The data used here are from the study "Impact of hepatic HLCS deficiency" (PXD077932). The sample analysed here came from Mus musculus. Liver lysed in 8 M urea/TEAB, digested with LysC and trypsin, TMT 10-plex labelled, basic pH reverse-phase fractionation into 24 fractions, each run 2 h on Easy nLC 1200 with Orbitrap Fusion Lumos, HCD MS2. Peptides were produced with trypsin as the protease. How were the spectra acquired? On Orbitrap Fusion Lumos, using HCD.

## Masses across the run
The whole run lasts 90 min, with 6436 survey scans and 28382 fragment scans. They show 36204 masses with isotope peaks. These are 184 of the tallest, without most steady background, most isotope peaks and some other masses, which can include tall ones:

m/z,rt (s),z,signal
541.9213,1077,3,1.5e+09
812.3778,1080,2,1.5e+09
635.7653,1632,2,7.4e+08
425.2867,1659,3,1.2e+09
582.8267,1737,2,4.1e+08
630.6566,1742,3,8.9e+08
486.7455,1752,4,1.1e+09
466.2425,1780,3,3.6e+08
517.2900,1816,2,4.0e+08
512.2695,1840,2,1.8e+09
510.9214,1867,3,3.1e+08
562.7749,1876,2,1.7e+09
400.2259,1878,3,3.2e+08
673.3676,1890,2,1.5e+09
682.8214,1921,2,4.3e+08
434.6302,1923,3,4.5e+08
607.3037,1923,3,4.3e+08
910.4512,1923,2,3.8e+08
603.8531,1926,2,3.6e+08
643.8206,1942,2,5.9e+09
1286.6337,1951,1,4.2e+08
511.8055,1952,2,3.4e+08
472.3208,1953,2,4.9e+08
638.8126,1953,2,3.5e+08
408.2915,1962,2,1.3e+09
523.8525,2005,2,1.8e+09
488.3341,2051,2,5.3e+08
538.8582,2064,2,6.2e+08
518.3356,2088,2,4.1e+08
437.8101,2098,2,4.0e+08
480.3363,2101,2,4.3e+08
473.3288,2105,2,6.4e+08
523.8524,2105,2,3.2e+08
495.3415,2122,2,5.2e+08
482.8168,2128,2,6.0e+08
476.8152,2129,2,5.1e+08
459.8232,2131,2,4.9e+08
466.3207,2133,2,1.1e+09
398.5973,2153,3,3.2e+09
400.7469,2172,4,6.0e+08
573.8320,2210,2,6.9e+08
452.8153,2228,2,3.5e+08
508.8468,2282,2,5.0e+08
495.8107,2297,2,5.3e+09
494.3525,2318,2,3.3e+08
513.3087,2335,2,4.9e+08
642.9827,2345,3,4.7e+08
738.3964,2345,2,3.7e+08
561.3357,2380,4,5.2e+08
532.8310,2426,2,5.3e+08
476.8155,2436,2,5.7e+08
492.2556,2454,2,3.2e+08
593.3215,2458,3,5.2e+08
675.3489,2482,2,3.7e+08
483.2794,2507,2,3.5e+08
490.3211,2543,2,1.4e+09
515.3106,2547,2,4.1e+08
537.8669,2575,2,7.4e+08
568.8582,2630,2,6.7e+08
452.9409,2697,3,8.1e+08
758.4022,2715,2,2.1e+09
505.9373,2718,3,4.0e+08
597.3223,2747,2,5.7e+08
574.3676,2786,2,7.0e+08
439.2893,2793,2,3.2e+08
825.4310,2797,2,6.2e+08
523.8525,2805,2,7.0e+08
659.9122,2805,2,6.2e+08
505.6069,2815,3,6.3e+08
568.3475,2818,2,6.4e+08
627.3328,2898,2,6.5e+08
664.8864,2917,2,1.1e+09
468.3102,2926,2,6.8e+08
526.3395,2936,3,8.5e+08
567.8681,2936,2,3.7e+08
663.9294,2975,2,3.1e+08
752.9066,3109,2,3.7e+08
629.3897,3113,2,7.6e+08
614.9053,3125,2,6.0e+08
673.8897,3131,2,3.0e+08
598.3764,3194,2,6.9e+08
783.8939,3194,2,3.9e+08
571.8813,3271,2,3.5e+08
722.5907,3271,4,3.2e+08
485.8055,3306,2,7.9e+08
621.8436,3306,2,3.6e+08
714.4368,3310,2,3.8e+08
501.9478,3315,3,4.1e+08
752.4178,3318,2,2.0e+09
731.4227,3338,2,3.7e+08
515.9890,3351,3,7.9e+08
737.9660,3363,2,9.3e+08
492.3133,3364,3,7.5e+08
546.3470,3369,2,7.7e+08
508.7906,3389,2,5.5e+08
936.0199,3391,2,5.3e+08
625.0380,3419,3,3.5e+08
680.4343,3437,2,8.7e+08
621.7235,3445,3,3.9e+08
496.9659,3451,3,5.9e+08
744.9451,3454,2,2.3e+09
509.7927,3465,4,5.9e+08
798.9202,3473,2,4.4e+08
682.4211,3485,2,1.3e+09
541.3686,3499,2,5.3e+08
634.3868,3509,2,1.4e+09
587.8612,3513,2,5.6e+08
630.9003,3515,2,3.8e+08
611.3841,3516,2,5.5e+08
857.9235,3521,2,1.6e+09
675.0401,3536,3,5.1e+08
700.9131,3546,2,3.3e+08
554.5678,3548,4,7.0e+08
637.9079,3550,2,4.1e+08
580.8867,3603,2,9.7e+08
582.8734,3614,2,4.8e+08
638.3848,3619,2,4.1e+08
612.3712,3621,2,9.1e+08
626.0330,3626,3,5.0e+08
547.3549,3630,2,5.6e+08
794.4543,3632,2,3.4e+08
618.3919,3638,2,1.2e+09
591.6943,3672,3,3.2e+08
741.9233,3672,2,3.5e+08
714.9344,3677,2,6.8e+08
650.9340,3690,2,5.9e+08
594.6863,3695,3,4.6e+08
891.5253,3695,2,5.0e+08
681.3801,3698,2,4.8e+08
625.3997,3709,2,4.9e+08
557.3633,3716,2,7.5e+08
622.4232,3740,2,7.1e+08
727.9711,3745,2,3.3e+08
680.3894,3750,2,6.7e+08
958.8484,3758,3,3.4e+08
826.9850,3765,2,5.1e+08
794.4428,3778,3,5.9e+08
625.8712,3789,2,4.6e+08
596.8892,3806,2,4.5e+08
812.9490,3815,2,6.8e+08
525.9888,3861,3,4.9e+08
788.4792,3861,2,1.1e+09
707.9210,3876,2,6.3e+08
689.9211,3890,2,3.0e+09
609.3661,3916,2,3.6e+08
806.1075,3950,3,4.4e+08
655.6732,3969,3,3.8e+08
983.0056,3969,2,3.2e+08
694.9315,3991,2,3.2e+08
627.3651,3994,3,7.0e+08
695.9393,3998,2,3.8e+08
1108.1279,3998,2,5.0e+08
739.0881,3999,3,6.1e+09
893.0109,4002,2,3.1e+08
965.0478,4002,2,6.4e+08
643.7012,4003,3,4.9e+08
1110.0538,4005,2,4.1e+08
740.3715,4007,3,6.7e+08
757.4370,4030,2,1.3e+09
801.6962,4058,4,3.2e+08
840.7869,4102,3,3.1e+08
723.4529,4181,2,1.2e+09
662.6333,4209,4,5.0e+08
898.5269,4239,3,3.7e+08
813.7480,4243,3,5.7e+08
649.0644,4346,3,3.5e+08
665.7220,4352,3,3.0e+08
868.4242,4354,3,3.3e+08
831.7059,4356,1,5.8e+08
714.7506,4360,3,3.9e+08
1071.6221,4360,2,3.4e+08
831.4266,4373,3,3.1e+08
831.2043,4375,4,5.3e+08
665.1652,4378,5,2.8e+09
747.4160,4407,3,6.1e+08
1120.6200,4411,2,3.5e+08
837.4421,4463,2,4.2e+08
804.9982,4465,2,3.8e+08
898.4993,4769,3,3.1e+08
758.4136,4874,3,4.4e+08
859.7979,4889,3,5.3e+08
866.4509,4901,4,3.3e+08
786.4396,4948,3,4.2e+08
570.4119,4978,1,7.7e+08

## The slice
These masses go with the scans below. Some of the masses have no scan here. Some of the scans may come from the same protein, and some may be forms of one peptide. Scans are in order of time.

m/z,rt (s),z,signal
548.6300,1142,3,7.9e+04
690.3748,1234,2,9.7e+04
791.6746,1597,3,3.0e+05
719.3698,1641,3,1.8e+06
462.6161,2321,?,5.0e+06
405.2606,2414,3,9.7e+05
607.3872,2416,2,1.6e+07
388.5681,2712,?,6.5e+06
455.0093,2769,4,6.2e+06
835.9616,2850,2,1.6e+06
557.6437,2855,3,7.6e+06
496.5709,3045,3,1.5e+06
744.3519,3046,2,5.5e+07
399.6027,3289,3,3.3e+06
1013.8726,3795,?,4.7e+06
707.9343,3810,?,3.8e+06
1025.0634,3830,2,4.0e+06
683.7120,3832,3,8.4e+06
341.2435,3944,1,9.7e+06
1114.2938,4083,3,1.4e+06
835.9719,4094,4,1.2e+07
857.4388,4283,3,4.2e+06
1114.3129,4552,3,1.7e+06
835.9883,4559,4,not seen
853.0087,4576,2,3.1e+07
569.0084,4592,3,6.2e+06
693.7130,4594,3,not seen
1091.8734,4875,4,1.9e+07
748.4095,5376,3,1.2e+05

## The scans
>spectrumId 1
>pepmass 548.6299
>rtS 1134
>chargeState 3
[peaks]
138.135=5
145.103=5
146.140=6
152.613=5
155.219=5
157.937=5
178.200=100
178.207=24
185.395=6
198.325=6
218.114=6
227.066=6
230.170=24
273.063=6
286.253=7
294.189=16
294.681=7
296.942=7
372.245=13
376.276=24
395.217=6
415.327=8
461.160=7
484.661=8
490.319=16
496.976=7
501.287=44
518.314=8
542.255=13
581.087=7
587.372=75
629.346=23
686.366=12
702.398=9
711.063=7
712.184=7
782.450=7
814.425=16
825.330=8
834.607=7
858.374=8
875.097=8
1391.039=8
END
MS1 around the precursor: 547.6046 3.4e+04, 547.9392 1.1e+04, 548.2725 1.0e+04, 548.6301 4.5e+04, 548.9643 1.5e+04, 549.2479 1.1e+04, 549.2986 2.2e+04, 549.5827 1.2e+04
Best hit: [+229.1629]-AAEQGQQDPNK[+229.1629] (0.99)
Protein: Amyloid beta precursor protein binding family B member 2 (Apbb2, Q9DBR4)
What each peak is: 587.372 = y3; 501.287 = b3; 230.170 = intact tag; 376.276 = y1; 629.346 = b4; 490.319 = y2; 294.189 = y3^2; 814.425 = b6; 372.245 = b2; 686.366 = b5; 702.398 = y4

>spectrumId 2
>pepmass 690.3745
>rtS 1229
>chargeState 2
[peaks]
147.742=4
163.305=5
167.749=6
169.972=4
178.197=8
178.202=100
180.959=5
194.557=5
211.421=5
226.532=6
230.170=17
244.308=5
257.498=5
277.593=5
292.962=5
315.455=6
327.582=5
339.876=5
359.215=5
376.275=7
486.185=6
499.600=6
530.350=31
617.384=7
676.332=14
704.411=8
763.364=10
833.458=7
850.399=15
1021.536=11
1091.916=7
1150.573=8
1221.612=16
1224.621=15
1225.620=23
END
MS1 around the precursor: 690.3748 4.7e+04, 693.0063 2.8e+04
Best hit: [+229.1629]-ESTESSPGK[+229.1629] (0.99)
Protein: ADP-sugar pyrophosphatase (Nudt5, Q9JKX6)
What each peak is: 530.350 = y3; 230.170 = intact tag; 850.399 = b6; 676.332 = b4; 1021.536 = y8; 763.364 = b5; 704.411 = y5; 833.458 = y6; 617.384 = y4; 376.275 = y1; 359.215 = b1

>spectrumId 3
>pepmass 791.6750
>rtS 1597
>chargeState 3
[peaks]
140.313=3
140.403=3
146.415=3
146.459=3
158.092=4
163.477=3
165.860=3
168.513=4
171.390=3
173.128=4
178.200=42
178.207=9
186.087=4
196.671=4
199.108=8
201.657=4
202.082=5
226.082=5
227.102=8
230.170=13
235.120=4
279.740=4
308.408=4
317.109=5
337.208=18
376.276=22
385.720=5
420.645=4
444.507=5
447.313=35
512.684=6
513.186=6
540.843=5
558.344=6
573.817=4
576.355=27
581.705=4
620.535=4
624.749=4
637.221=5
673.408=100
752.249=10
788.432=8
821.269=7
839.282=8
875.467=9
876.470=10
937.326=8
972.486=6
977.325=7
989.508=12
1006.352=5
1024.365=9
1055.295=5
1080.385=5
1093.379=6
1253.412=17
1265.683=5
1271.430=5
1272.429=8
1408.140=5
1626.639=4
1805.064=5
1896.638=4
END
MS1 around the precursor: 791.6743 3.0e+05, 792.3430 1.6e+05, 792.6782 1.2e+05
Best hit: NAPHGDDDDSC[+57.0215]SINSDPEAK[+229.1629] (0.99)
Protein: Amyloid beta precursor protein binding family B member 2 (Apbb2, Q9DBR4)
What each peak is: 673.408 = y4; 447.313 = y2; 576.355 = y3; 376.276 = y1; 337.208 = y4^2; 1253.412 = b12-H2O; 230.170 = intact tag; 989.508 = y7; 875.467 = y6; 1024.365 = b10; 788.432 = y5; 227.102 = internal PE; 199.108 = internal PE-CO; 937.326 = b9; 558.344 = y3-H2O; 513.186 = b10^2+i; 512.684 = b10^2; 972.486 = y7-NH3; 202.082 = internal NS; 1006.352 = b10-H2O; 317.109 = internal NSD; 1271.430 = b12; 385.720 = y5-H2O^2; 637.221 = internal PHGDDD; 158.092 = a2; 235.120 = internal PH; 186.087 = b2

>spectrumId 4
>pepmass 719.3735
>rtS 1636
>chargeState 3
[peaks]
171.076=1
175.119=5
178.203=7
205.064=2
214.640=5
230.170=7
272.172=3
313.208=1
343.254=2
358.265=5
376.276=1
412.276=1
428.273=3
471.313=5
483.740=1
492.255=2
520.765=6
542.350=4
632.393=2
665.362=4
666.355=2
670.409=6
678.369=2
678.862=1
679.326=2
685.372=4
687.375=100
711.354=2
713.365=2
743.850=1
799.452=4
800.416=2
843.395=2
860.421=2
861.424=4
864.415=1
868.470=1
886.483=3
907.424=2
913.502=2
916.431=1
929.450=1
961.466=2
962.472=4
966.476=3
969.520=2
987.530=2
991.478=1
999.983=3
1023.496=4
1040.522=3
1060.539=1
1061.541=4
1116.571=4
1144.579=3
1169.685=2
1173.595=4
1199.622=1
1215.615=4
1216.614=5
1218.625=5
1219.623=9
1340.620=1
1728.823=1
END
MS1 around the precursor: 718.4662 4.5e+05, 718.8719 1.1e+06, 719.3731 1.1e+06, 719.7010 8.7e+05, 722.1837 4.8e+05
Best hit: [+229.1629]-LQAQESTEGPGTGQDRPR (0.90)
Protein: Sterol 26-hydroxylase, mitochondrial (Cyp27a1, Q9DBG1)
What each peak is: 230.170 = intact tag; 670.409 = b4; 520.765 = y10^2; 471.313 = b2; 214.640 = y3^2; 175.119 = y1; 542.350 = b3; 1116.571 = b8; 799.452 = b5; 1023.496 = y10-NH3; 1173.595 = b9; 272.172 = y2; 428.273 = y3; 886.483 = b6; 966.476 = y9-NH3; 1040.522 = y10; 343.254 = b1; 711.354 = y6-NH3; 679.326 = y13^2; 713.365 = parent-H2O^3; 987.530 = b7; 907.424 = y17^2; 843.395 = y16^2; 492.255 = y9^2; 969.520 = b7-H2O; 1340.620 = y13-NH3; 743.850 = y14^2; 1728.823 = b15; 483.740 = y9-NH3^2; 868.470 = b6-H2O

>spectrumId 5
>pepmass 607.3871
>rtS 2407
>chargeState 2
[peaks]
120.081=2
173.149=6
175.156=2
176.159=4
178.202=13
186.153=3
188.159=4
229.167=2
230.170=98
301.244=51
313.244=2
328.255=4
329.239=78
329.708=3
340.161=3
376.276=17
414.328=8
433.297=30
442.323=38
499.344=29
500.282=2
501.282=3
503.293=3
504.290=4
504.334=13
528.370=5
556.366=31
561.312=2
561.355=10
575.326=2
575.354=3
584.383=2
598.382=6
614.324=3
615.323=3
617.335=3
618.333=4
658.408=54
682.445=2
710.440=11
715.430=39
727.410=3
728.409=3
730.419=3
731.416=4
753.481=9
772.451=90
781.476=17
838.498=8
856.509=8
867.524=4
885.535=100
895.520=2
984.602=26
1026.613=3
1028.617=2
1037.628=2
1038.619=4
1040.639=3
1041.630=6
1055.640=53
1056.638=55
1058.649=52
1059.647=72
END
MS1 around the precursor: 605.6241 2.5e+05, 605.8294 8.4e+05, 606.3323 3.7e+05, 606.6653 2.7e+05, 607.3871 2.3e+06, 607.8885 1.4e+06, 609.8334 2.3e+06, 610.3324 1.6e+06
Best hit: [+229.1629]-VLGPNQK[+229.1629] (0.95)
Protein: Myotubularin-related protein 10 (Mtmr10, Q7TPM9)
What each peak is: 885.535 = y6; 230.170 = intact tag; 772.451 = y5; 329.239 = b1; 301.244 = a1; 715.430 = y4; 442.323 = b2; 499.344 = b3; 376.276 = y1; 504.334 = y2; 710.440 = b5; 414.328 = a2; 838.498 = b6; 598.382 = parent-H2O^2; 340.161 = internal PNQ; 682.445 = a5

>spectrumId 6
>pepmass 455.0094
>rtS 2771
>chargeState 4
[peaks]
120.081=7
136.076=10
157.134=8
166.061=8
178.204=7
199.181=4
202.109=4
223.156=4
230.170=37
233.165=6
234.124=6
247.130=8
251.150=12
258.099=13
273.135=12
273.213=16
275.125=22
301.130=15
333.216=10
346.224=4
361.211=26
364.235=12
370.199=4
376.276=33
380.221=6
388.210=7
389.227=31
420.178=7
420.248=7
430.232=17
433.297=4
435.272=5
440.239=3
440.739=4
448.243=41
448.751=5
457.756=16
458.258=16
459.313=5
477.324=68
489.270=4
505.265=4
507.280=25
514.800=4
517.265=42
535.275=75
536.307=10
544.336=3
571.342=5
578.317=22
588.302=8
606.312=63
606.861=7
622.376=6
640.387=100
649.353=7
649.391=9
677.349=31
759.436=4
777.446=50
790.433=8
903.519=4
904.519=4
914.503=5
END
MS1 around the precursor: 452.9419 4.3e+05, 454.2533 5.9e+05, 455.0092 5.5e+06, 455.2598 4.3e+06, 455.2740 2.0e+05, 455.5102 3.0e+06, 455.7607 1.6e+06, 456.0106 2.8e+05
Best hit: [+229.1629]-MSSAALIHHYTK[+229.1629] (0.99)
Protein: 4-hydroxy-2-oxoglutarate aldolase, mitochondrial (Hoga1, Q9DCU9)
What each peak is: 640.387 = y3; 535.275 = b3; 477.324 = y2; 606.312 = b4; 777.446 = y4; 517.265 = b3-H2O; 448.243 = b2; 230.170 = intact tag; 376.276 = y1; 389.227 = y4^2; 677.349 = b5; 361.211 = b1; 507.280 = a3; 578.317 = a4; 275.125 = internal HH; 430.232 = b2-H2O; 458.258 = y5^2+i; 457.756 = y5^2; 301.130 = internal HY; 251.150 = internal IH; 273.135 = internal HY-CO; 364.235 = internal LIH; 136.076 = imm(Y); 333.216 = a1; 790.433 = b6; 588.302 = b4-H2O; 247.130 = internal HH-CO; 420.248 = a2; 388.210 = internal IHH; 649.353 = a5; 622.376 = y3-H2O; 380.221 = y4-H2O^2; 914.503 = y5; 448.751 = y5-H2O^2; 435.272 = internal ALIH; 459.313 = y2-H2O; 759.436 = y4-H2O; 223.156 = internal IH-CO; 904.519 = b7+i; 903.519 = b7

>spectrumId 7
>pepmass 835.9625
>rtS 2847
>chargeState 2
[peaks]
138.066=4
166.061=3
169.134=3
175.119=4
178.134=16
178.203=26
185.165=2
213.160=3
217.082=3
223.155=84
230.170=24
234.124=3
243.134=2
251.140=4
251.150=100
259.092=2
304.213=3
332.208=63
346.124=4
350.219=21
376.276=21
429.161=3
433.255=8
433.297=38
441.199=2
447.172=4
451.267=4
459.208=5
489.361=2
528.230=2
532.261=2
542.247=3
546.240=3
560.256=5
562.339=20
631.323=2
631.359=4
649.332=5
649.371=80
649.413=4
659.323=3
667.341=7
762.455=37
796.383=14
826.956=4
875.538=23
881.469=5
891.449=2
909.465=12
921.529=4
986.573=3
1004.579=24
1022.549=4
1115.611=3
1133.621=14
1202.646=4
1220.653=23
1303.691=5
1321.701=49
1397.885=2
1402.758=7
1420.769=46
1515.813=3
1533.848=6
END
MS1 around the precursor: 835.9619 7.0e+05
Best hit: HLVTSEELISEGK[+229.1629] (0.99)
Protein: ADP-sugar pyrophosphatase (Nudt5, Q9JKX6)
What each peak is: 251.150 = b2; 223.155 = a2; 649.371 = y4; 332.208 = b3-H2O; 1321.701 = y10; 1420.769 = y11; 433.297 = y2; 762.455 = y5; 230.170 = intact tag; 1004.579 = y7; 875.538 = y6; 1220.653 = y9; 350.219 = b3; 376.276 = y1; 562.339 = y3; 1133.621 = y8; 796.383 = b7; 909.465 = b8; 433.255 = b4-H2O; 1402.758 = y11-H2O; 667.341 = b6; 1533.848 = y12; 1303.691 = y10-H2O; 459.208 = internal SEEL; 881.469 = a8; 649.332 = b6-H2O; 826.956 = parent-H2O^2; 447.172 = internal TSEE; 631.359 = y4-H2O; 451.267 = b4; 346.124 = internal SEE; 1022.549 = b9; 1202.646 = y9-H2O; 1115.611 = y8-H2O; 217.082 = internal SE; 986.573 = y7-H2O; 213.160 = internal LV; 185.165 = internal LV-CO; 259.092 = internal EE; 891.449 = b8-H2O; 243.134 = internal EL

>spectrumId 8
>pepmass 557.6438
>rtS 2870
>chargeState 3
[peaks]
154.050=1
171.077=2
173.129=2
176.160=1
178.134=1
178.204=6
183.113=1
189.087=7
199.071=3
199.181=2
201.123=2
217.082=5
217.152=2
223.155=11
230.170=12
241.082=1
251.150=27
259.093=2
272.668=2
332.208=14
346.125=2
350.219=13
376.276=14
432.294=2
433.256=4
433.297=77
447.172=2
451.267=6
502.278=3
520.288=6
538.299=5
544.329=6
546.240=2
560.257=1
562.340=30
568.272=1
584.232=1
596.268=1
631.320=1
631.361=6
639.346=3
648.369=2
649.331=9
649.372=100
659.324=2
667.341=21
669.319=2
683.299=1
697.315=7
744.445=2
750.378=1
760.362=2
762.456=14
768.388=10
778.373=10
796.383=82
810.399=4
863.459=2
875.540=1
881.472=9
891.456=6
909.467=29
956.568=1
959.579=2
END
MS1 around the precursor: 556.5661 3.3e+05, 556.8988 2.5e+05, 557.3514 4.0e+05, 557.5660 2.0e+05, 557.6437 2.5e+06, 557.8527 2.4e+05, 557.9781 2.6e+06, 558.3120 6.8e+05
Same neutral mass as scan 7, in a different charge state and at about the same time. Shared peaks include that scan's b7, b8, y1, y2, y3, y4, y5 and y6.
Best hit: HLVTSEELISEGK[+229.1629] (0.99)
Protein: ADP-sugar pyrophosphatase (Nudt5, Q9JKX6)
What each peak is: 649.372 = y4; 796.383 = b7; 433.297 = y2; 562.340 = y3; 909.467 = b8; 251.150 = b2; 667.341 = b6; 376.276 = y1; 332.208 = b3-H2O; 762.456 = y5; 350.219 = b3; 230.170 = intact tag; 223.155 = a2; 768.388 = a7; 778.373 = b7-H2O; 649.331 = b6-H2O; 881.472 = a8; 189.087 = internal TS; 520.288 = b5-H2O; 451.267 = b4; 631.361 = y4-H2O; 544.329 = y3-H2O; 891.456 = b8-H2O; 217.082 = internal SE; 538.299 = b5; 433.256 = b4-H2O; 199.071 = internal SE-H2O; 639.346 = a6; 201.123 = internal VT; 259.093 = internal EE; 272.668 = y3-H2O^2; 217.152 = y2^2; 171.077 = internal TS-H2O; 173.129 = internal VT-CO; 346.125 = internal SEE; 447.172 = internal TSEE; 744.445 = y5-H2O; 241.082 = internal EE-H2O; 183.113 = internal VT-H2O; 875.540 = y6

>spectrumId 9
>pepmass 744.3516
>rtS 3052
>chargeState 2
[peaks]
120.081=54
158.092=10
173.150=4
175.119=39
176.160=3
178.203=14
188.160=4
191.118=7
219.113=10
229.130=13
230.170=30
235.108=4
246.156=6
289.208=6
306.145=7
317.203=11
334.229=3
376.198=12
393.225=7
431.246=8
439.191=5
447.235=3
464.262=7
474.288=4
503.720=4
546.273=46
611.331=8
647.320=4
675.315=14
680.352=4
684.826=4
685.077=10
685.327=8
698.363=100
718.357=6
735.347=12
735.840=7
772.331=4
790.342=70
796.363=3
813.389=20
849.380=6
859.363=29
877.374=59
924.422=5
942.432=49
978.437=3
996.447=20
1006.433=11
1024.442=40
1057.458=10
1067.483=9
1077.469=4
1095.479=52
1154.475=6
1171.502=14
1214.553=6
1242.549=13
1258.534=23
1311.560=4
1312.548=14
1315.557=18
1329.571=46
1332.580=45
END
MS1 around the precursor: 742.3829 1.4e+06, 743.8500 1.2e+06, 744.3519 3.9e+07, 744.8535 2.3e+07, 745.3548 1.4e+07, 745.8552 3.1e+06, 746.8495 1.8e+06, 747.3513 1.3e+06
Best hit: [+229.1629]-SNDEDSFAFAR (0.99)
Protein: Cystathionine beta-synthase (Cbs, Q91WT9)
What each peak is: 698.363 = y6; 790.342 = b5; 877.374 = b6; 120.081 = imm(F); 1095.479 = b8; 942.432 = y8; 546.273 = b3; 1024.442 = b7; 175.119 = y1; 230.170 = intact tag; 859.363 = b6-H2O; 996.447 = a7; 813.389 = y7; 675.315 = b4; 1171.502 = y10; 229.130 = y2-NH3; 1242.549 = b9; 735.347 = parent-H2O^2; 376.198 = y3-NH3; 317.203 = b1; 1006.433 = b7-H2O; 219.113 = internal FA; 158.092 = y1-NH3; 1057.458 = y9; 1067.483 = a8; 431.246 = b2; 611.331 = y5; 464.262 = y4; 735.840 = parent-NH3^2; 393.225 = y3; 191.118 = internal FA-CO; 306.145 = internal SFA; 246.156 = y2; 289.208 = a1; 849.380 = a6; 1214.553 = a9; 1154.475 = y10-NH3; 924.422 = y8-H2O; 680.352 = y6-H2O; 1077.469 = b8-H2O; 772.331 = b5-H2O; 647.320 = a4; 235.108 = internal SF; 447.235 = y4-NH3; 796.363 = y7-NH3

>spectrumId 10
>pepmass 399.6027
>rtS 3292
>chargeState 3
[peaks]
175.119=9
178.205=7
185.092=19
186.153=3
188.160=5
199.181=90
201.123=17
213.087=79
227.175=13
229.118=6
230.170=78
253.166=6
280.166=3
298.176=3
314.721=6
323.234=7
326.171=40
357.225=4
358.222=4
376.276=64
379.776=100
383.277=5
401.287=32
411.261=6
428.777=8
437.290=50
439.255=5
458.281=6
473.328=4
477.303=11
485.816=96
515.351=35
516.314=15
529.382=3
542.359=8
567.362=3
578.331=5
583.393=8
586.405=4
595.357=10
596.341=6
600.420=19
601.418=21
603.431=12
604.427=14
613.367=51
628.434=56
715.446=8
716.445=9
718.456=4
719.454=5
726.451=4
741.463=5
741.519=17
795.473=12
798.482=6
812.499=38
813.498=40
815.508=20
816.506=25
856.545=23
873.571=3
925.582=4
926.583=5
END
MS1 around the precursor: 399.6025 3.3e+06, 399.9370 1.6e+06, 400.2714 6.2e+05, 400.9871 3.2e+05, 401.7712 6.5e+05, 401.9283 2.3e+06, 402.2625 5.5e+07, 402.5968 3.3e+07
Best hit: ILPDILRK[+229.1629] (0.99)
Protein: Cystathionine beta-synthase (Cbs, Q91WT9)
What each peak is: 379.776 = y4^2; 485.816 = y6^2; 199.181 = a2; 213.087 = internal PD; 230.170 = intact tag; 376.276 = y1; 628.434 = y3-NH3; 437.290 = y5^2; 326.171 = internal LPD; 515.351 = y2-NH3; 856.545 = y5-NH3; 185.092 = internal PD-CO; 201.123 = internal DI-CO; 741.519 = y4-NH3; 227.175 = b2; 477.303 = y6-NH3^2; 595.357 = internal PDILR; 542.359 = y7^2; 428.777 = y5-NH3^2; 323.234 = y3^2; 229.118 = internal DI; 314.721 = y3-NH3^2; 411.261 = a4; 439.255 = b4; 383.277 = internal ILR; 873.571 = y5

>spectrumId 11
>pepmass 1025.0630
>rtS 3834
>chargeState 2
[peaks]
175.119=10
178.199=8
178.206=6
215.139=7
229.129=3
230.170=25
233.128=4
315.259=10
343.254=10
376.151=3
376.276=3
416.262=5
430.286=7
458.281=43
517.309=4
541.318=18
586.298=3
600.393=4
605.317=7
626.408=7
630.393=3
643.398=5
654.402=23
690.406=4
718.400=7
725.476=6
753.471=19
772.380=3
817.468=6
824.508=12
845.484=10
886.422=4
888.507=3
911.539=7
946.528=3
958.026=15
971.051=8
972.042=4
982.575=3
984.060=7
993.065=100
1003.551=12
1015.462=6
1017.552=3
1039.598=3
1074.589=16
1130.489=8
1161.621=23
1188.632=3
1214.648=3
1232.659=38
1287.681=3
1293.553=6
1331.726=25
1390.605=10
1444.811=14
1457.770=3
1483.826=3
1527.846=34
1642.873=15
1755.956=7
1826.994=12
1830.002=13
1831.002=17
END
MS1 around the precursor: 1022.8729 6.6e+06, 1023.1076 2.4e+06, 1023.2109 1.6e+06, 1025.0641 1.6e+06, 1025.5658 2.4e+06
Best hit: [+229.1629]-LDM[+15.9949]LVASAGTGGTITGIAR (0.99)
Protein: Cystathionine beta-synthase (Cbs, Q91WT9)
What each peak is: 993.065 = parent-CH4SO^2; 458.281 = b2; 1232.659 = y14; 1527.846 = y17-CH4SO; 230.170 = intact tag; 1331.726 = y15; 654.402 = b4-CH4SO; 1161.621 = y13; 753.471 = b5-CH4SO; 541.318 = b3-CH4SO; 1074.589 = y12; 1642.873 = y18-CH4SO; 1444.811 = y16; 824.508 = b6-CH4SO; 1003.551 = y11; 175.119 = y1; 343.254 = b1; 845.484 = y9; 315.259 = a1; 430.286 = a2; 911.539 = b7-CH4SO; 605.317 = b3; 718.400 = b4; 817.468 = b5; 416.262 = y4; 690.406 = a4; 517.309 = y5; 888.507 = b6; 1214.648 = y14-H2O; 1039.598 = b9-CH4SO; 982.575 = b8-CH4SO; 376.151 = internal DM[+15.9949]L; 946.528 = y10; 630.393 = y6; 229.129 = y2-NH3

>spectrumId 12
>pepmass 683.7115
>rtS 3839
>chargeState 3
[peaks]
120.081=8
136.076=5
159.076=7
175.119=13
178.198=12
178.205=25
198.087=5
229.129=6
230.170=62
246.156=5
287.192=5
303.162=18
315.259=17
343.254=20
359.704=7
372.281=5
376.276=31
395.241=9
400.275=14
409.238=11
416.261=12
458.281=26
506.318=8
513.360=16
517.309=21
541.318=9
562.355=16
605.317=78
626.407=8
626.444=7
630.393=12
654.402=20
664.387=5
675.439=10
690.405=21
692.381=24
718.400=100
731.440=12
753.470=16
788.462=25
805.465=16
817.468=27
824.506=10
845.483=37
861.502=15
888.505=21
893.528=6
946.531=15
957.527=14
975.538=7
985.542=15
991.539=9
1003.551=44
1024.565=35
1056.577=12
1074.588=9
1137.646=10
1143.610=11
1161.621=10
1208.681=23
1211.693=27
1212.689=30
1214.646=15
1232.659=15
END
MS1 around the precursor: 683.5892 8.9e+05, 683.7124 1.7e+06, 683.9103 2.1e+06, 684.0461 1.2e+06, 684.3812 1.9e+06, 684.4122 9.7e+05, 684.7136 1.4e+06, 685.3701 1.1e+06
Same neutral mass as scan 11, at another charge and at about the same time. The peaks in common include scan 11's y5, y6, y9, y10, y11, y12, y13 and y14.
Best hit: [+229.1629]-LDM[+15.9949]LVASAGTGGTITGIAR (0.99)
Protein: Cystathionine beta-synthase (Cbs, Q91WT9)
What each peak is: 718.400 = b4; 605.317 = b3; 230.170 = intact tag; 1003.551 = y11; 845.483 = y9; 817.468 = b5; 458.281 = b2; 788.462 = y8; 888.505 = b6; 690.405 = a4; 517.309 = y5; 343.254 = b1; 654.402 = b4-CH4SO; 315.259 = a1; 753.470 = b5-CH4SO; 1214.646 = y14-H2O; 1232.659 = y14; 985.542 = y11-H2O; 946.531 = y10; 957.527 = b7-H2O; 175.119 = y1; 416.261 = y4; 630.393 = y6; 1056.577 = y12-H2O; 731.440 = y7; 1143.610 = y13-H2O; 824.506 = b6-CH4SO; 1161.621 = y13; 541.318 = b3-CH4SO; 1074.588 = y12; 159.076 = internal AS; 975.538 = b7; 229.129 = y2-NH3; 246.156 = y2

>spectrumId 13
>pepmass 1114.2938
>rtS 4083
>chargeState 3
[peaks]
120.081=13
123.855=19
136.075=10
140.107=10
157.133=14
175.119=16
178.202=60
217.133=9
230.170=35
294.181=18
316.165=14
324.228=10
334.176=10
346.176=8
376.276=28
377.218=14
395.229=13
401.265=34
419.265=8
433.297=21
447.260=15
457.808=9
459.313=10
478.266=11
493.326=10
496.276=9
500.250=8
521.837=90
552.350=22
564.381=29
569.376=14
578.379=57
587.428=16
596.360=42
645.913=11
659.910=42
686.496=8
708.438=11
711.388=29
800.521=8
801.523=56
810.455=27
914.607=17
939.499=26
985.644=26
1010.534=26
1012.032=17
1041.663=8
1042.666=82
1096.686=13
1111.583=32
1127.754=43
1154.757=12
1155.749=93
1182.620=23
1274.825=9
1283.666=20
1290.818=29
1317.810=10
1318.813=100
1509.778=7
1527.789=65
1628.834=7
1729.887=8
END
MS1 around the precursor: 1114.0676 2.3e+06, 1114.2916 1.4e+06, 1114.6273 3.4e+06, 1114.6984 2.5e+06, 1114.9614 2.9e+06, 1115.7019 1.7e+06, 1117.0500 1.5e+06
Best hit: [+229.1629]-K[+229.1629]VDIAGIYPPVTTPFTATAEVDYGK[+229.1629] (0.99)
Protein: 4-hydroxy-2-oxoglutarate aldolase, mitochondrial (Hoga1, Q9DCU9)
What each peak is: 1318.813 = b8; 1155.749 = b7; 521.837 = b6^2; 1042.666 = b6; 1527.789 = y12; 578.379 = b7^2; 801.523 = b3; 1127.754 = a7; 659.910 = b8^2; 596.360 = y3; 230.170 = intact tag; 401.265 = b3^2; 1111.583 = y8; 711.388 = y4; 1290.818 = a8; 376.276 = y1; 810.455 = y5; 1010.534 = y7; 985.644 = b5; 939.499 = y6; 1182.620 = y9; 433.297 = y2; 1283.666 = y10; 294.181 = internal PPV; 914.607 = b4; 1012.032 = y17^2; 587.428 = b1; 569.376 = b7-H2O^2; 395.229 = internal PPVT; 120.081 = imm(F); 708.438 = b9^2; 493.326 = b5^2; 334.176 = internal GIY; 136.075 = imm(Y); 496.276 = internal PPVTT; 457.808 = b4^2; 686.496 = b2; 346.176 = internal TPF; 1729.887 = y14; 1509.778 = y12-H2O; 1628.834 = y13

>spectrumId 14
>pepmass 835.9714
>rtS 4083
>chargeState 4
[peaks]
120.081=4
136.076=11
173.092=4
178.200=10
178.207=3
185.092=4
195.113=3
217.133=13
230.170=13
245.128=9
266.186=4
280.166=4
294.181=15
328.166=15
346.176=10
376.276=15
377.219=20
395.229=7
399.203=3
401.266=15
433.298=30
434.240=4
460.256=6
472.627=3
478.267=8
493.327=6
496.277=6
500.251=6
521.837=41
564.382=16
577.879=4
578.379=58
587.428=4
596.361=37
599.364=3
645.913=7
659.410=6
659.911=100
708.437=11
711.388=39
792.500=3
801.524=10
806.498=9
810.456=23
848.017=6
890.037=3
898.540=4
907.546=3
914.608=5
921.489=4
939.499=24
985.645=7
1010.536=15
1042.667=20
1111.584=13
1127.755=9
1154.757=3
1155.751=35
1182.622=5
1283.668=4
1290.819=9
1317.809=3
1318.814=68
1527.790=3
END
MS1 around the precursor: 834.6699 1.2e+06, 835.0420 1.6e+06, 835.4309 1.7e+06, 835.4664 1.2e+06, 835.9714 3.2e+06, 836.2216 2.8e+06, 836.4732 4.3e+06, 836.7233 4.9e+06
Same neutral mass as scan 13, in a different charge state and at about the same time. Shared peaks include scan 13's y4, y5, y6, y7, y8, y9, y10 and y12.
Best hit: [+229.1629]-K[+229.1629]VDIAGIYPPVTTPFTATAEVDYGK[+229.1629] (0.99)
Protein: 4-hydroxy-2-oxoglutarate aldolase, mitochondrial (Hoga1, Q9DCU9)
What each peak is: 659.911 = b8^2; 1318.814 = b8; 578.379 = b7^2; 521.837 = b6^2; 711.388 = y4; 596.361 = y3; 1155.751 = b7; 433.298 = y2; 939.499 = y6; 810.456 = y5; 1042.667 = b6; 328.166 = internal TPF-H2O; 376.276 = y1; 1010.536 = y7; 294.181 = internal PPV; 401.266 = b3^2; 1111.584 = y8; 230.170 = intact tag; 217.133 = internal PF-CO; 136.076 = imm(Y); 708.437 = b9^2; 801.524 = b3; 346.176 = internal TPF; 245.128 = internal PF; 1127.755 = a7; 1290.819 = a8; 806.498 = b11^2; 395.229 = internal PPVT; 985.645 = b5; 493.327 = b5^2; 496.277 = internal PPVTT; 848.017 = b12-H2O^2; 1182.622 = y9; 914.608 = b4; 120.081 = imm(F); 1283.668 = y10; 173.092 = internal TA; 921.489 = y6-H2O; 898.540 = b13-H2O^2; 587.428 = b1; 907.546 = b13^2; 1527.790 = y12; 195.113 = internal PP

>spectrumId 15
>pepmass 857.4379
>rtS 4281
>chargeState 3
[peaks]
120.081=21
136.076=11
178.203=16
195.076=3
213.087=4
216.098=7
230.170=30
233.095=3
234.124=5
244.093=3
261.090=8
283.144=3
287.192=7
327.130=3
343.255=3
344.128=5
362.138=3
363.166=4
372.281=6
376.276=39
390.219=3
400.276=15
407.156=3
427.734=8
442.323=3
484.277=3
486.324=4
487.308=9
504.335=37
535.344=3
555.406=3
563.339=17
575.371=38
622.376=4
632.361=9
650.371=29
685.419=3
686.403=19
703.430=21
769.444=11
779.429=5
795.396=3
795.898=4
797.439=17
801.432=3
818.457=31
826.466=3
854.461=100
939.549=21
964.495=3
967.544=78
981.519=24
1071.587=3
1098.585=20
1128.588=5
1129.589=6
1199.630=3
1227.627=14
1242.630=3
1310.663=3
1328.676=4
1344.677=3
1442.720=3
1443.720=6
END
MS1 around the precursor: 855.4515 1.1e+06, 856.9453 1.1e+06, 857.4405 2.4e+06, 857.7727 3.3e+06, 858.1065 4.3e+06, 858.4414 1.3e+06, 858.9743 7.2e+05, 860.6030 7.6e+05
Best hit: [+229.1629]-GIYSFGLMETNFYDQAQK[+229.1629] (0.99)
Protein: Tetratricopeptide repeat protein 38 (Ttc38, A3KMP2)
What each peak is: 854.461 = b6; 967.544 = b7; 376.276 = y1; 575.371 = y3; 504.335 = y2; 818.457 = y5; 230.170 = intact tag; 650.371 = b4; 981.519 = y6; 939.549 = a7; 120.081 = imm(F); 703.430 = y4; 1098.585 = b8; 686.403 = y4-NH3; 563.339 = b3; 797.439 = b5; 400.276 = b2; 1227.627 = b9; 136.076 = imm(Y); 769.444 = a5; 487.308 = y2-NH3; 632.361 = b4-H2O; 261.090 = internal ME; 287.192 = b1; 216.098 = internal TN; 372.281 = a2; 1129.589 = y7+i; 1128.588 = y7; 779.429 = b5-H2O; 344.128 = internal MET-H2O; 1328.676 = b10; 363.166 = internal TNF; 486.324 = y2-H2O; 622.376 = a4; 1242.630 = y8; 1442.720 = b11; 801.432 = y5-NH3; 233.095 = internal ME-CO; 535.344 = a3; 1310.663 = b10-H2O; 407.156 = internal YDQ; 1199.630 = a9; 685.419 = y4-H2O; 826.466 = a6; 362.138 = internal MET; 244.093 = internal DQ; 964.495 = y6-NH3

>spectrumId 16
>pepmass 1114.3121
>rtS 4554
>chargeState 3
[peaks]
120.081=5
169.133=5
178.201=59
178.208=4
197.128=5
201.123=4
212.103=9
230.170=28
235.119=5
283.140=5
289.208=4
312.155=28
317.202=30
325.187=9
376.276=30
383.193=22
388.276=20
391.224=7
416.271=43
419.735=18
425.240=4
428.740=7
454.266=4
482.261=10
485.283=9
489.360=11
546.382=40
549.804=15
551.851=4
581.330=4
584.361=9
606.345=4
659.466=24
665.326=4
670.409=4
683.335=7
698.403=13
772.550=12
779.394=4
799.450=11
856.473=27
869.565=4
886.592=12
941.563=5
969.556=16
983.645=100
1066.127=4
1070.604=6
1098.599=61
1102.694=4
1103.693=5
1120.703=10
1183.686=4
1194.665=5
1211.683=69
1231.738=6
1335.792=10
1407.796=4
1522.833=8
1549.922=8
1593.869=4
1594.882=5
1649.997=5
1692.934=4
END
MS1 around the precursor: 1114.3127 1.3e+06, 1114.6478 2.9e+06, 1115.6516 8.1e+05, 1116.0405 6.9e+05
Best hit: [+229.1629]-SVPANTGLELPVDAVVTLSQHPNIIGLK[+229.1629] (0.99)
Protein: 4-hydroxy-2-oxoglutarate aldolase, mitochondrial (Hoga1, Q9DCU9)
What each peak is: 983.645 = y7; 1211.683 = b10; 1098.599 = b9; 416.271 = b2; 546.382 = y3; 376.276 = y1; 317.202 = b1; 312.155 = internal PVD; 230.170 = intact tag; 856.473 = b7; 659.466 = y4; 383.193 = internal PVDA; 388.276 = a2; 969.556 = b8; 698.403 = b5; 886.592 = y6; 772.550 = y5; 489.360 = y2; 799.450 = b6; 482.261 = internal PVDAV; 1335.792 = y10; 1120.703 = y8; 584.361 = b4; 212.103 = internal PN; 325.187 = internal PNI; 1522.833 = b13; 1549.922 = y12; 1070.604 = a9; 1231.738 = y9-NH3; 169.133 = internal VP-CO; 283.140 = internal PAN; 235.119 = internal HP; 941.563 = a8; 197.128 = internal VP; 1594.882 = b14+i; 1194.665 = b10-NH3; 581.330 = internal PVDAVV; 201.123 = internal VT; 1407.796 = b12; 869.565 = y6-NH3; 289.208 = a1; 1593.869 = b14; 1692.934 = b15; 670.409 = a5; 425.240 = internal LPVD; 1183.686 = a10

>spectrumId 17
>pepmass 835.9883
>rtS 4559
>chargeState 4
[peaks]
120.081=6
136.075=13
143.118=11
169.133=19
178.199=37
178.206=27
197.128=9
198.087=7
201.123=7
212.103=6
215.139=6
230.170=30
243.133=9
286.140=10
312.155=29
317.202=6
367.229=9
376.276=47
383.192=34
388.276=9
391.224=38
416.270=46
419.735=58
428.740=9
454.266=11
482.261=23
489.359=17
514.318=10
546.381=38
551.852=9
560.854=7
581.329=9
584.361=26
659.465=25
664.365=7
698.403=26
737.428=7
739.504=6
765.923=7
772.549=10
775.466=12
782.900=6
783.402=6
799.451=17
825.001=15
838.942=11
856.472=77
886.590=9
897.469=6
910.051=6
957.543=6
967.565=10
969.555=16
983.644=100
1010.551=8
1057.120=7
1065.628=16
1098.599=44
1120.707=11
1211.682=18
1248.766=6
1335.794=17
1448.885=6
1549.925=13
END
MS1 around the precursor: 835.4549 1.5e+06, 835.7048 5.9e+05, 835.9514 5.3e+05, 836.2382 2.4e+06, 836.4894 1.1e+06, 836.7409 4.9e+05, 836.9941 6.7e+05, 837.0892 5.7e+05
The same neutral mass as scan 16, in a different charge state and at about the same time. Shared peaks include that scan's y3, y4, y5, y6, y7, y8, y10 and y12.
Best hit: [+229.1629]-SVPANTGLELPVDAVVTLSQHPNIIGLK[+229.1629] (0.99)
Protein: 4-hydroxy-2-oxoglutarate aldolase, mitochondrial (Hoga1, Q9DCU9)
What each peak is: 983.644 = y7; 856.472 = b7; 376.276 = y1; 416.270 = b2; 1098.599 = b9; 546.381 = y3; 383.192 = internal PVDA; 230.170 = intact tag; 312.155 = internal PVD; 584.361 = b4; 698.403 = b5; 659.465 = y4; 482.261 = internal PVDAV; 169.133 = internal VP-CO; 1211.682 = b10; 1335.794 = y10; 799.451 = b6; 489.359 = y2; 1065.628 = y18^2; 969.555 = b8; 825.001 = y13^2; 1549.925 = y12; 775.466 = y12^2; 1120.707 = y8; 772.549 = y5; 286.140 = internal VDA; 967.565 = y16^2; 581.329 = internal PVDAVV; 886.590 = y6; 243.133 = internal LE; 388.276 = a2; 197.128 = internal VP; 201.123 = internal VT; 1057.120 = y18-NH3^2; 560.854 = y8^2; 212.103 = internal PN; 317.202 = b1; 1448.885 = y11; 215.139 = internal TL; 910.051 = y15^2; 1248.766 = y9

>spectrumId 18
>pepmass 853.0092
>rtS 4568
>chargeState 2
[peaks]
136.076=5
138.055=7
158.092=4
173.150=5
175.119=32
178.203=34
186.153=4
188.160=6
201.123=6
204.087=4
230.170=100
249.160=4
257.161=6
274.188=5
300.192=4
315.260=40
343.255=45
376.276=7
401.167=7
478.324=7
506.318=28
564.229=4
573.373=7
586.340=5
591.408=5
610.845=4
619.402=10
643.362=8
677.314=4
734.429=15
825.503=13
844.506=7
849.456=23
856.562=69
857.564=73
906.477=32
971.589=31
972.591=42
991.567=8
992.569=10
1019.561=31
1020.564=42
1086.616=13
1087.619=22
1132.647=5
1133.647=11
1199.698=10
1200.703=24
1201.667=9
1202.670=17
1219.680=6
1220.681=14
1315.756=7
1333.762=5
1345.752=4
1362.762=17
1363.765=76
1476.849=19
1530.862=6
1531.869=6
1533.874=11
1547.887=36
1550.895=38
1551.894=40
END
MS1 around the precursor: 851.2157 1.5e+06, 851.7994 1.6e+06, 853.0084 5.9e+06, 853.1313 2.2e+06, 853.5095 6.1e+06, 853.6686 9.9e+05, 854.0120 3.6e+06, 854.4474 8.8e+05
Best hit: [+229.1629]-IYIDDGLISLVVR (0.99)
Protein: Pyruvate kinase PKLR (Pklr, P53657)
What each peak is: 230.170 = intact tag; 857.564 = y8+i; 856.562 = y8; 343.255 = b1; 315.260 = a1; 175.119 = y1; 906.477 = b6; 1019.561 = b7; 971.589 = y9; 506.318 = b2; 849.456 = b5; 1362.762 = y12; 734.429 = b4; 1086.616 = y10; 619.402 = b3; 1199.698 = y11; 1201.667 = b9-H2O; 991.567 = a7; 401.167 = internal IDDG; 478.324 = a2; 573.373 = y5; 257.161 = y2-NH3; 1219.680 = b9; 274.188 = y2; 136.076 = imm(Y); 1132.647 = b8; 591.408 = a3; 300.192 = internal SLV; 158.092 = y1-NH3

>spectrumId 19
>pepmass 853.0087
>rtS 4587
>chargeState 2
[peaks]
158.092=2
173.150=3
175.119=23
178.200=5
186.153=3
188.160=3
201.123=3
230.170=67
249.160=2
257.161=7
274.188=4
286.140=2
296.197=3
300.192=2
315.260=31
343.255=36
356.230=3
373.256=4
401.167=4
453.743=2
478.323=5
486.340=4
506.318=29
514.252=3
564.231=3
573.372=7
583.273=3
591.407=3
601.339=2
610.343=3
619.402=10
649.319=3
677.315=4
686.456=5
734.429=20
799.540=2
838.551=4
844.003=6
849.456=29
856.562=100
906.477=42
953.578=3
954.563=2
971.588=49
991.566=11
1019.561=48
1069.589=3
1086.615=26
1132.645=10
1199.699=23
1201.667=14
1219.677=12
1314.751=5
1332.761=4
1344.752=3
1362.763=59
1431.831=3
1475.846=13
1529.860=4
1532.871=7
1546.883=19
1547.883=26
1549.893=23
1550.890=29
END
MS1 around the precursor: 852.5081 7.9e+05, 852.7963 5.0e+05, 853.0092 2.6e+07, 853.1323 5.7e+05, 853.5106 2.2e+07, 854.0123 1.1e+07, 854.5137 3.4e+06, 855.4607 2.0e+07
Same precursor as scan 18 and at about the same time. The peaks in common include that scan's y1, y2, y5, y8, y9, y10, y11 and y12.
Best hit: [+229.1629]-IYIDDGLISLVVR (0.99)
Protein: Pyruvate kinase PKLR (Pklr, P53657)
What each peak is: 856.562 = y8; 230.170 = intact tag; 1362.763 = y12; 971.588 = y9; 1019.561 = b7; 906.477 = b6; 343.255 = b1; 315.260 = a1; 849.456 = b5; 506.318 = b2; 1086.615 = y10; 175.119 = y1; 1199.699 = y11; 734.429 = b4; 1201.667 = b9-H2O; 1219.677 = b9; 991.566 = a7; 1132.645 = b8; 619.402 = b3; 573.372 = y5; 257.161 = y2-NH3; 844.003 = parent-H2O^2; 478.323 = a2; 1314.751 = b10-H2O; 686.456 = y6; 401.167 = internal IDDG; 486.340 = y4; 373.256 = y3; 274.188 = y2; 1332.761 = b10; 838.551 = y8-H2O; 201.123 = internal IS; 591.407 = a3; 953.578 = y9-H2O; 356.230 = y3-NH3; 1344.752 = y12-H2O; 1431.831 = b11; 1069.589 = y10-NH3; 799.540 = y7; 954.563 = y9-NH3; 300.192 = internal SLV; 158.092 = y1-NH3; 286.140 = internal DGL

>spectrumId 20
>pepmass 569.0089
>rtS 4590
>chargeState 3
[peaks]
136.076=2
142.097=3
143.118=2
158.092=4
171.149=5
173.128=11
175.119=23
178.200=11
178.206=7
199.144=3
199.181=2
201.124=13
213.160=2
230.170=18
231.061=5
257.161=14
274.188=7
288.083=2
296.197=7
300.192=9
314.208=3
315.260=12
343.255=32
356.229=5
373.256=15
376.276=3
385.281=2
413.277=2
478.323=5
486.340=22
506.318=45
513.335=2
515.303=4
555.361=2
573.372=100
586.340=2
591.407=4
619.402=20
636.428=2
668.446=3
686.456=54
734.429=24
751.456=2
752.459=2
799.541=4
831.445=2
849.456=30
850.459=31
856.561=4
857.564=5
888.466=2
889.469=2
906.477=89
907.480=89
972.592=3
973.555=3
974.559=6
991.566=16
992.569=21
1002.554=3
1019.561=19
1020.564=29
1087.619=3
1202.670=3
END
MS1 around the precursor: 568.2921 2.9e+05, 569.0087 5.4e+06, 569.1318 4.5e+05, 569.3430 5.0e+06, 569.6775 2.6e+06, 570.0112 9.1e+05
The same neutral mass as scan 18, at another charge and at about the same time. Recurring here: scan 18's b4, b5, b6, b7, y1, y2, y5 and y8.
Best hit: [+229.1629]-IYIDDGLISLVVR (0.99)
Protein: Pyruvate kinase PKLR (Pklr, P53657)
What each peak is: 573.372 = y5; 907.480 = b6+i; 906.477 = b6; 686.456 = y6; 506.318 = b2; 343.255 = b1; 850.459 = b5+i; 849.456 = b5; 734.429 = b4; 175.119 = y1; 486.340 = y4; 619.402 = b3; 1019.561 = b7; 230.170 = intact tag; 991.566 = a7; 373.256 = y3; 257.161 = y2-NH3; 201.124 = internal IS; 315.260 = a1; 173.128 = internal IS-CO; 300.192 = internal SLV; 274.188 = y2; 296.197 = internal LIS-H2O; 231.061 = internal DD; 171.149 = internal VV-CO; 356.229 = y3-NH3; 478.323 = a2; 591.407 = a3; 799.541 = y7; 856.561 = y8; 158.092 = y1-NH3; 668.446 = y6-H2O; 199.144 = internal VV; 314.208 = internal LIS; 213.160 = internal LV; 288.083 = internal DDG; 889.469 = b6-H2O+i; 831.445 = b5-H2O; 888.466 = b6-H2O; 413.277 = internal ISLV; 136.076 = imm(Y); 555.361 = y5-H2O

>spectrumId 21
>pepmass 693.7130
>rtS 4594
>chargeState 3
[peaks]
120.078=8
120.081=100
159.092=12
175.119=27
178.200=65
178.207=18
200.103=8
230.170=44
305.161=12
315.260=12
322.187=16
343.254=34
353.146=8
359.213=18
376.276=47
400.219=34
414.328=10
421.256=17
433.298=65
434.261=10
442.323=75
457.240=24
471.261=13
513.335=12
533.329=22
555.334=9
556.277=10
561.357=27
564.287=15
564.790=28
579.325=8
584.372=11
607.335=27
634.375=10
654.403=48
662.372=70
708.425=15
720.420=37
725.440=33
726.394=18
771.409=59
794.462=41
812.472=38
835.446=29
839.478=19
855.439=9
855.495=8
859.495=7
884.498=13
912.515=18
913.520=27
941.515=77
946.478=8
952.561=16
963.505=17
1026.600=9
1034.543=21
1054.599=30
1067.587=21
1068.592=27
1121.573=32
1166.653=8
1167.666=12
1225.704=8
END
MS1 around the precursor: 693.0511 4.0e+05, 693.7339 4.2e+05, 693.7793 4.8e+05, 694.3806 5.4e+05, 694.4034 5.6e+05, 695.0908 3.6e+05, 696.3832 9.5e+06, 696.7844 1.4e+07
Best hit: [+229.1629]-FGVEHNVDIIFASFVR (0.98)
Protein: a variant or close relative of Pyruvate kinase PKLR (Pklr, P53657)
What each peak is: 120.081 = imm(F); 662.372 = b4; 230.170 = intact tag; 400.219 = b5^2; 175.119 = y1; 1068.592 = y9+i; 457.240 = b6^2; 533.329 = b3; 1067.587 = y9; 839.478 = y7; 726.394 = y6; 421.256 = y3; 952.561 = y8; 564.287 = b8^2; 1167.666 = y10+i; 634.375 = a4; 434.261 = b2; 1166.653 = y10; 579.325 = y5
Probable second peptide in the scan: [+229.1629]-EPVTDIGLLGFFQGK[+229.1629] (3+), giving 376.276 = y1; 433.298 = y2; 555.334 = b3; 561.357 = y3; 708.425 = y4; 771.409 = b5; 855.495 = y5; 884.498 = b6; 912.515 = y6; 941.515 = b7; 1054.599 = b8

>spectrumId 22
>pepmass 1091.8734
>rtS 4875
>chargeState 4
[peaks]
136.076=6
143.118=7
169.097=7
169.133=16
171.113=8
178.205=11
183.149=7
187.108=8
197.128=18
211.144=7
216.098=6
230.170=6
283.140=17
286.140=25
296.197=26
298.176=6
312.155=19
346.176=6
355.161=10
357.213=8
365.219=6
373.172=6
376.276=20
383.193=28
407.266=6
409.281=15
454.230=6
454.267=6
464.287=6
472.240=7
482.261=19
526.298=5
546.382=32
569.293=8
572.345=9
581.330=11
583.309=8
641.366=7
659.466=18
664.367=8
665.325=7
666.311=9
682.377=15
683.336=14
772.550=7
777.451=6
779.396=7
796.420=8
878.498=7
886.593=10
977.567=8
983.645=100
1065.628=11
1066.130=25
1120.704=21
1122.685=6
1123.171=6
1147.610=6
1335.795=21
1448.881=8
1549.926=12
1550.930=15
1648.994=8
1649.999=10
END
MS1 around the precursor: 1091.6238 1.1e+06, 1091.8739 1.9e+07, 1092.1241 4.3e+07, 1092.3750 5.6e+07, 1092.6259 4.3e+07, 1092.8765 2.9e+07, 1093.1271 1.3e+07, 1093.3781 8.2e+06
Against scan 17, the neutral mass is about 1023.54 Da heavier. Shared peaks include that scan's y5, y6, y7, y8, y10, y11, y12 and y18^2.
Best hit: VADVSPIPVVLYSVPANTGLELPVDAVVTLSQHPNIIGLK[+229.1629] (0.85); or none of these (0.15)
Protein: 4-hydroxy-2-oxoglutarate aldolase, mitochondrial (Hoga1, Q9DCU9)
What each peak is: 983.645 = y7; 546.382 = y3; 383.193 = internal PVDA; 296.197 = internal PVV; 286.140 = b3; 1066.130 = y18^2+i; 1120.704 = y8; 1335.795 = y10; 376.276 = y1; 482.261 = internal PVDAV; 312.155 = internal PVD; 197.128 = internal PV; 659.466 = y4; 283.140 = internal PAN; 169.133 = internal PV-CO; 1550.930 = y12+i; 682.377 = b7; 409.281 = internal IPVV; 1549.926 = y12; 1065.628 = y18^2; 581.330 = internal PVDAVV; 1649.999 = y13+i; 886.593 = y6; 572.345 = internal PVVLY; 187.108 = internal VS; 569.293 = b6; 664.367 = b7-H2O; 171.113 = b2; 1448.881 = y11; 977.567 = b10; 1648.994 = y13; 211.144 = internal PI; 772.550 = y5; 878.498 = b9; 169.097 = internal PA; 143.118 = a2; 472.240 = b5; 183.149 = internal PI-CO; 298.176 = internal SPI; 407.266 = internal PIPV; 230.170 = intact tag; 373.172 = internal ADVS; 136.076 = imm(Y); 454.230 = b5-H2O; 216.098 = internal NT

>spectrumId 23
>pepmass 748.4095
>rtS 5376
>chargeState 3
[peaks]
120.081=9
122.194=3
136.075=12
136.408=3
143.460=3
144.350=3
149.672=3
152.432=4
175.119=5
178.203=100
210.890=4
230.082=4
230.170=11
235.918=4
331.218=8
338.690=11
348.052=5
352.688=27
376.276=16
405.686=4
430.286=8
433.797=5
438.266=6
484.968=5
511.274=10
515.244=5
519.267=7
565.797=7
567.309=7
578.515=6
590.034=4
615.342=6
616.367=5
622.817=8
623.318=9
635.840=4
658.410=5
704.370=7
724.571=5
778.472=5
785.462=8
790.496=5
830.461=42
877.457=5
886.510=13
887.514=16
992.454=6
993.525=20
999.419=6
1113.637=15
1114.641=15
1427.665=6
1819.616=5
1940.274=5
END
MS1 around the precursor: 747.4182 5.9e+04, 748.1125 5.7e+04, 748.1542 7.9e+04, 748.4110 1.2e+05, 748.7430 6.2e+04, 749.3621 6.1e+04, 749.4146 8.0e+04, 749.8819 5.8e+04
Best hit: [+229.1629]-TVWVDYHNITQVVAVGGR (0.99)
Protein: Pyruvate kinase PKLR (Pklr, P53657)
What each peak is: 830.461 = b5; 993.525 = b6; 1114.641 = y11+i; 1113.637 = y11; 886.510 = y9; 136.075 = imm(Y); 230.170 = intact tag; 623.318 = b8^2+i; 785.462 = y8; 622.817 = b8^2; 430.286 = b2; 331.218 = b1; 565.797 = b7^2; 175.119 = y1; 616.367 = b3

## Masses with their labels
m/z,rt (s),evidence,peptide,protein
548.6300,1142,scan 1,[+229.1629]-AAEQGQQDPNK[+229.1629],Apbb2
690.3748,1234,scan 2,[+229.1629]-ESTESSPGK[+229.1629],Nudt5
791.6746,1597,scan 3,NAPHGDDDDSC[+57.0215]SINSDPEAK[+229.1629],Apbb2
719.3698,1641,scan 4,[+229.1629]-LQAQESTEGPGTGQDRPR,Cyp27a1
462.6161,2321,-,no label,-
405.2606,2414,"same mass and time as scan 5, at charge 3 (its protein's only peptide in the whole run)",[+229.1629]-VLGPNQK[+229.1629],Mtmr10 (rests on one peptide)
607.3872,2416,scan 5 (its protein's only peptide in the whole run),[+229.1629]-VLGPNQK[+229.1629],Mtmr10 (rests on one peptide)
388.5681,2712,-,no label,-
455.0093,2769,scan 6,[+229.1629]-MSSAALIHHYTK[+229.1629],Hoga1
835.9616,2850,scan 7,HLVTSEELISEGK[+229.1629],Nudt5
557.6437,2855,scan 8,HLVTSEELISEGK[+229.1629],Nudt5
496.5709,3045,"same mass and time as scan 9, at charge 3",[+229.1629]-SNDEDSFAFAR,Cbs
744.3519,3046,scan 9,[+229.1629]-SNDEDSFAFAR,Cbs
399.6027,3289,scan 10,ILPDILRK[+229.1629],Cbs
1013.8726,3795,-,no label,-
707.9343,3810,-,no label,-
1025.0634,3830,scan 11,[+229.1629]-LDM[+15.9949]LVASAGTGGTITGIAR,Cbs
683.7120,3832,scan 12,[+229.1629]-LDM[+15.9949]LVASAGTGGTITGIAR,Cbs
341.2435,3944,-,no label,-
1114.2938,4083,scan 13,[+229.1629]-K[+229.1629]VDIAGIYPPVTTPFTATAEVDYGK[+229.1629],Hoga1
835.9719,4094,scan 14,[+229.1629]-K[+229.1629]VDIAGIYPPVTTPFTATAEVDYGK[+229.1629],Hoga1
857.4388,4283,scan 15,[+229.1629]-GIYSFGLMETNFYDQAQK[+229.1629],Ttc38
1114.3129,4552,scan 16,[+229.1629]-SVPANTGLELPVDAVVTLSQHPNIIGLK[+229.1629],Hoga1
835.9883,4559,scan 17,[+229.1629]-SVPANTGLELPVDAVVTLSQHPNIIGLK[+229.1629],Hoga1
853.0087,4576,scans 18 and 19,[+229.1629]-IYIDDGLISLVVR,Pklr
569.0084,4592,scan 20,[+229.1629]-IYIDDGLISLVVR,Pklr
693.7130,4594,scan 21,[+229.1629]-FGVEHNVDIIFASFVR,a variant or close relative of Pklr
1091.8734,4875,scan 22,VADVSPIPVVLYSVPANTGLELPVDAVVTLSQHPNIIGLK[+229.1629],Hoga1
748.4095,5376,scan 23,[+229.1629]-TVWVDYHNITQVVAVGGR,Pklr

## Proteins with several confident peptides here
- Scans 1 and 3: 2 peptides of Amyloid beta precursor protein binding family B member 2 (Apbb2, Q9DBR4). These scans cover residues 110-120 and 398-417 of its 760 residues.
- Scans 2, 7 and 8: 2 peptides of ADP-sugar pyrophosphatase (Nudt5, Q9JKX6). These scans cover residues 5-26 of its 218 residues.
- Scans 6, 13, 14, 16, 17 and 22: 4 peptides of 4-hydroxy-2-oxoglutarate aldolase, mitochondrial (Hoga1, Q9DCU9). These scans cover residues 26-50 and 139-190 of its 321 residues.
- Scans 9, 10, 11 and 12: 3 peptides of Cystathionine beta-synthase (Cbs, Q91WT9). These scans cover residues 73-80, 245-263 and 323-333 of its 561 residues.
- Scans 18, 19, 20, 21 and 23: 3 peptides of Pyruvate kinase PKLR (Pklr, P53657) or of its close relatives.